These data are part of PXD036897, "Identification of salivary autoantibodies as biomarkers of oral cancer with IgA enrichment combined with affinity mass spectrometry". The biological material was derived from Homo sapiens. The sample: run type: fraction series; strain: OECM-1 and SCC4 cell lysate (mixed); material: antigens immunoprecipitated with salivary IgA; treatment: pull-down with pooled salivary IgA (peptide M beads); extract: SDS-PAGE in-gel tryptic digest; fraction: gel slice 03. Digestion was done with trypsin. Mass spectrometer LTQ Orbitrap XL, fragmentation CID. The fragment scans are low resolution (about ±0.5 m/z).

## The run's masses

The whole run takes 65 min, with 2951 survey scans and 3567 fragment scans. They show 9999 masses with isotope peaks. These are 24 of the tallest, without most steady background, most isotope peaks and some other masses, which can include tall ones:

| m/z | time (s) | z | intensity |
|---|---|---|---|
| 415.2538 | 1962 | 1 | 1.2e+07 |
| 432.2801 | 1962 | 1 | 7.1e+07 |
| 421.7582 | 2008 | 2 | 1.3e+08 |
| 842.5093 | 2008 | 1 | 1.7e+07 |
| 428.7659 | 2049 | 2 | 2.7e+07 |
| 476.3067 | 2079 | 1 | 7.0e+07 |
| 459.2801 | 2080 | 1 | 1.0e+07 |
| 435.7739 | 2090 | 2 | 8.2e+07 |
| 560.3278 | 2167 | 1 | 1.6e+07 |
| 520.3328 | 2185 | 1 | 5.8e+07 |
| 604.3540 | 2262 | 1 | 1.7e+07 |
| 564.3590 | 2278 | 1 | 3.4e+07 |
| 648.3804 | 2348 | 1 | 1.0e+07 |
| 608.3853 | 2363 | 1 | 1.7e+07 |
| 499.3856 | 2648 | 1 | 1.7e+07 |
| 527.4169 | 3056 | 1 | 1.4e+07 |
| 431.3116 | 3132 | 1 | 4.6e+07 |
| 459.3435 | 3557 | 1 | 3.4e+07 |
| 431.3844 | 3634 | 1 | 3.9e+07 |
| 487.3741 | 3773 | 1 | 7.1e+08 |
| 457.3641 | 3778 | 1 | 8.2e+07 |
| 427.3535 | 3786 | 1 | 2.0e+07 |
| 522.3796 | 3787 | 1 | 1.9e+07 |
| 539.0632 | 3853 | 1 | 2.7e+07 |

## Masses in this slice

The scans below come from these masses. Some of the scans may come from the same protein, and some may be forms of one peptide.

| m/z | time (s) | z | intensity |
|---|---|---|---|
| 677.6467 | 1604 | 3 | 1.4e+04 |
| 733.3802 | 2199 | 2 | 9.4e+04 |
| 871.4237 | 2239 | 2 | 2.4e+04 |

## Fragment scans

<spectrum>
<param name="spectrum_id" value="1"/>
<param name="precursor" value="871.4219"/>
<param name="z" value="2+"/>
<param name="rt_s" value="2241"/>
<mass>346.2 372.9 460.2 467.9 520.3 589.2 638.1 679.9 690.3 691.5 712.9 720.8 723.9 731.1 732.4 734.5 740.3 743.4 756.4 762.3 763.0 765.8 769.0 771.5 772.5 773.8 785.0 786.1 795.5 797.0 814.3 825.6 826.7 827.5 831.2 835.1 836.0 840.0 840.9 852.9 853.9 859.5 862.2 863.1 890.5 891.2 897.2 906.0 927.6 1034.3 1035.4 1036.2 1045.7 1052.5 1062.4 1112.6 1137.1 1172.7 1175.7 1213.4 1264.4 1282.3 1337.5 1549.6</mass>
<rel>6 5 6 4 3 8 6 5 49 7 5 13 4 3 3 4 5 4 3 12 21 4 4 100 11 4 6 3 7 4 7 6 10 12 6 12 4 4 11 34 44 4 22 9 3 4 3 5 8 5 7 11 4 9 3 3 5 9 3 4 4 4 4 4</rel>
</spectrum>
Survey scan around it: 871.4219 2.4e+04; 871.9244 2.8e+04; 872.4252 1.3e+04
Matches:
  TVTINC(triox)PFKTENAQK (confidence 0.90)
Labelled peaks: 771.5 [y13++], 690.3 [y6+], 862.2 [precursor-H2O++], 720.8 [y12++], 762.3 [y13-H2O++], 1052.5 [b9+], 589.2 [y5+], 1035.4 [b9-NH3+], 691.5 [y6+ 13C], 346.2 [y3+], 460.2 [y4+], 1034.3 [b9-H2O+], 1062.4 [y9+]

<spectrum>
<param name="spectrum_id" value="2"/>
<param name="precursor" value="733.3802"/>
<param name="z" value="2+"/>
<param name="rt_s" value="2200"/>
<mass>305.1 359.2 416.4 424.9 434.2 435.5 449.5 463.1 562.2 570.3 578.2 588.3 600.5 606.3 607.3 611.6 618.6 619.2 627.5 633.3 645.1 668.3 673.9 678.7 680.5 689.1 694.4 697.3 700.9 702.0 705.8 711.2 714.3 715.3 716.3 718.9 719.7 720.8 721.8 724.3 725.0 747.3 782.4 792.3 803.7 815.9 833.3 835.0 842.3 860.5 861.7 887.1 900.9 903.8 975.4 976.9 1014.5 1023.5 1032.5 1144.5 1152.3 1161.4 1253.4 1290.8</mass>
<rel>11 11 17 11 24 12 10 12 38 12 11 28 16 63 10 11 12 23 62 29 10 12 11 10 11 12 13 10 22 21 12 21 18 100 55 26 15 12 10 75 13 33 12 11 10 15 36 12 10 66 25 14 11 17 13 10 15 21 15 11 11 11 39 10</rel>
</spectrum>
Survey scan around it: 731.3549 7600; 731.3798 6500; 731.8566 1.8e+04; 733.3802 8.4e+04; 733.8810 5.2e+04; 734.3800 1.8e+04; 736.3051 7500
Matches:
  VITEYLNAQESAK (confidence 0.99)
Labelled peaks: 724.3 [precursor-H2O++], 860.5 [y8+], 606.3 [b5+], 627.5 [y11++], 1253.4 [y11+], 562.2 [y5+], 833.3 [b7+], 747.3 [y7+], 633.3 [y6+], 588.3 [b5-H2O+], 861.7 [y8+ 13C], 434.2 [y4+], 1023.5 [y9+], 1032.5 [b9+], 1014.5 [b9-H2O+], 1144.5 [b10-NH3+], 578.2 [a5+], 1161.4 [b10+], 305.1 [y3+], 607.3 [b5+ 13C]

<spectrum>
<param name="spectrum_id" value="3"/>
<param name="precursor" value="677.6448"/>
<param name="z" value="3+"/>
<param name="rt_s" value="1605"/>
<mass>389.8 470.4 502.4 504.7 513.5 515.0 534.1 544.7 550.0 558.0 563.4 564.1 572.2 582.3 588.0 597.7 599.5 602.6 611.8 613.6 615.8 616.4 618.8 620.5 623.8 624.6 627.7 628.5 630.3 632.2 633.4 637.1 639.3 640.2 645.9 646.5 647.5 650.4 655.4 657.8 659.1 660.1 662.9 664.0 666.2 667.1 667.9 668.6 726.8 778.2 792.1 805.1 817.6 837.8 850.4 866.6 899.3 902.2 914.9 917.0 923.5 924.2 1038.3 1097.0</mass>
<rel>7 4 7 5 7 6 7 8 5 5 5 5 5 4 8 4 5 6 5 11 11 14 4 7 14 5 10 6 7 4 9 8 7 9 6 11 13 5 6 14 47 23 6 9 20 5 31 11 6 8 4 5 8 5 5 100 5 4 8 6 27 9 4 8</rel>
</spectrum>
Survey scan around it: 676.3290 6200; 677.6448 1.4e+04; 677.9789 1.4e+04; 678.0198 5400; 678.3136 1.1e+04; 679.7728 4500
Matches:
  ANNPEQNRLSEC(pam)EEQAK (confidence 0.30)
Labelled peaks: 866.6 [y14++], 923.5 [y15++], 627.7 [b11++], 637.1 [b6-NH3+]

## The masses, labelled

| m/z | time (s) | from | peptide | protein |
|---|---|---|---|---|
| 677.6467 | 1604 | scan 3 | ANNPEQNRLSEC(pam)EEQAK (only a guess) | SND1, if the peptide is right |
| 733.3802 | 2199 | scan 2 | VITEYLNAQESAK | SND1 |
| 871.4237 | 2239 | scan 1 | TVTINC(triox)PFKTENAQK | PIGR |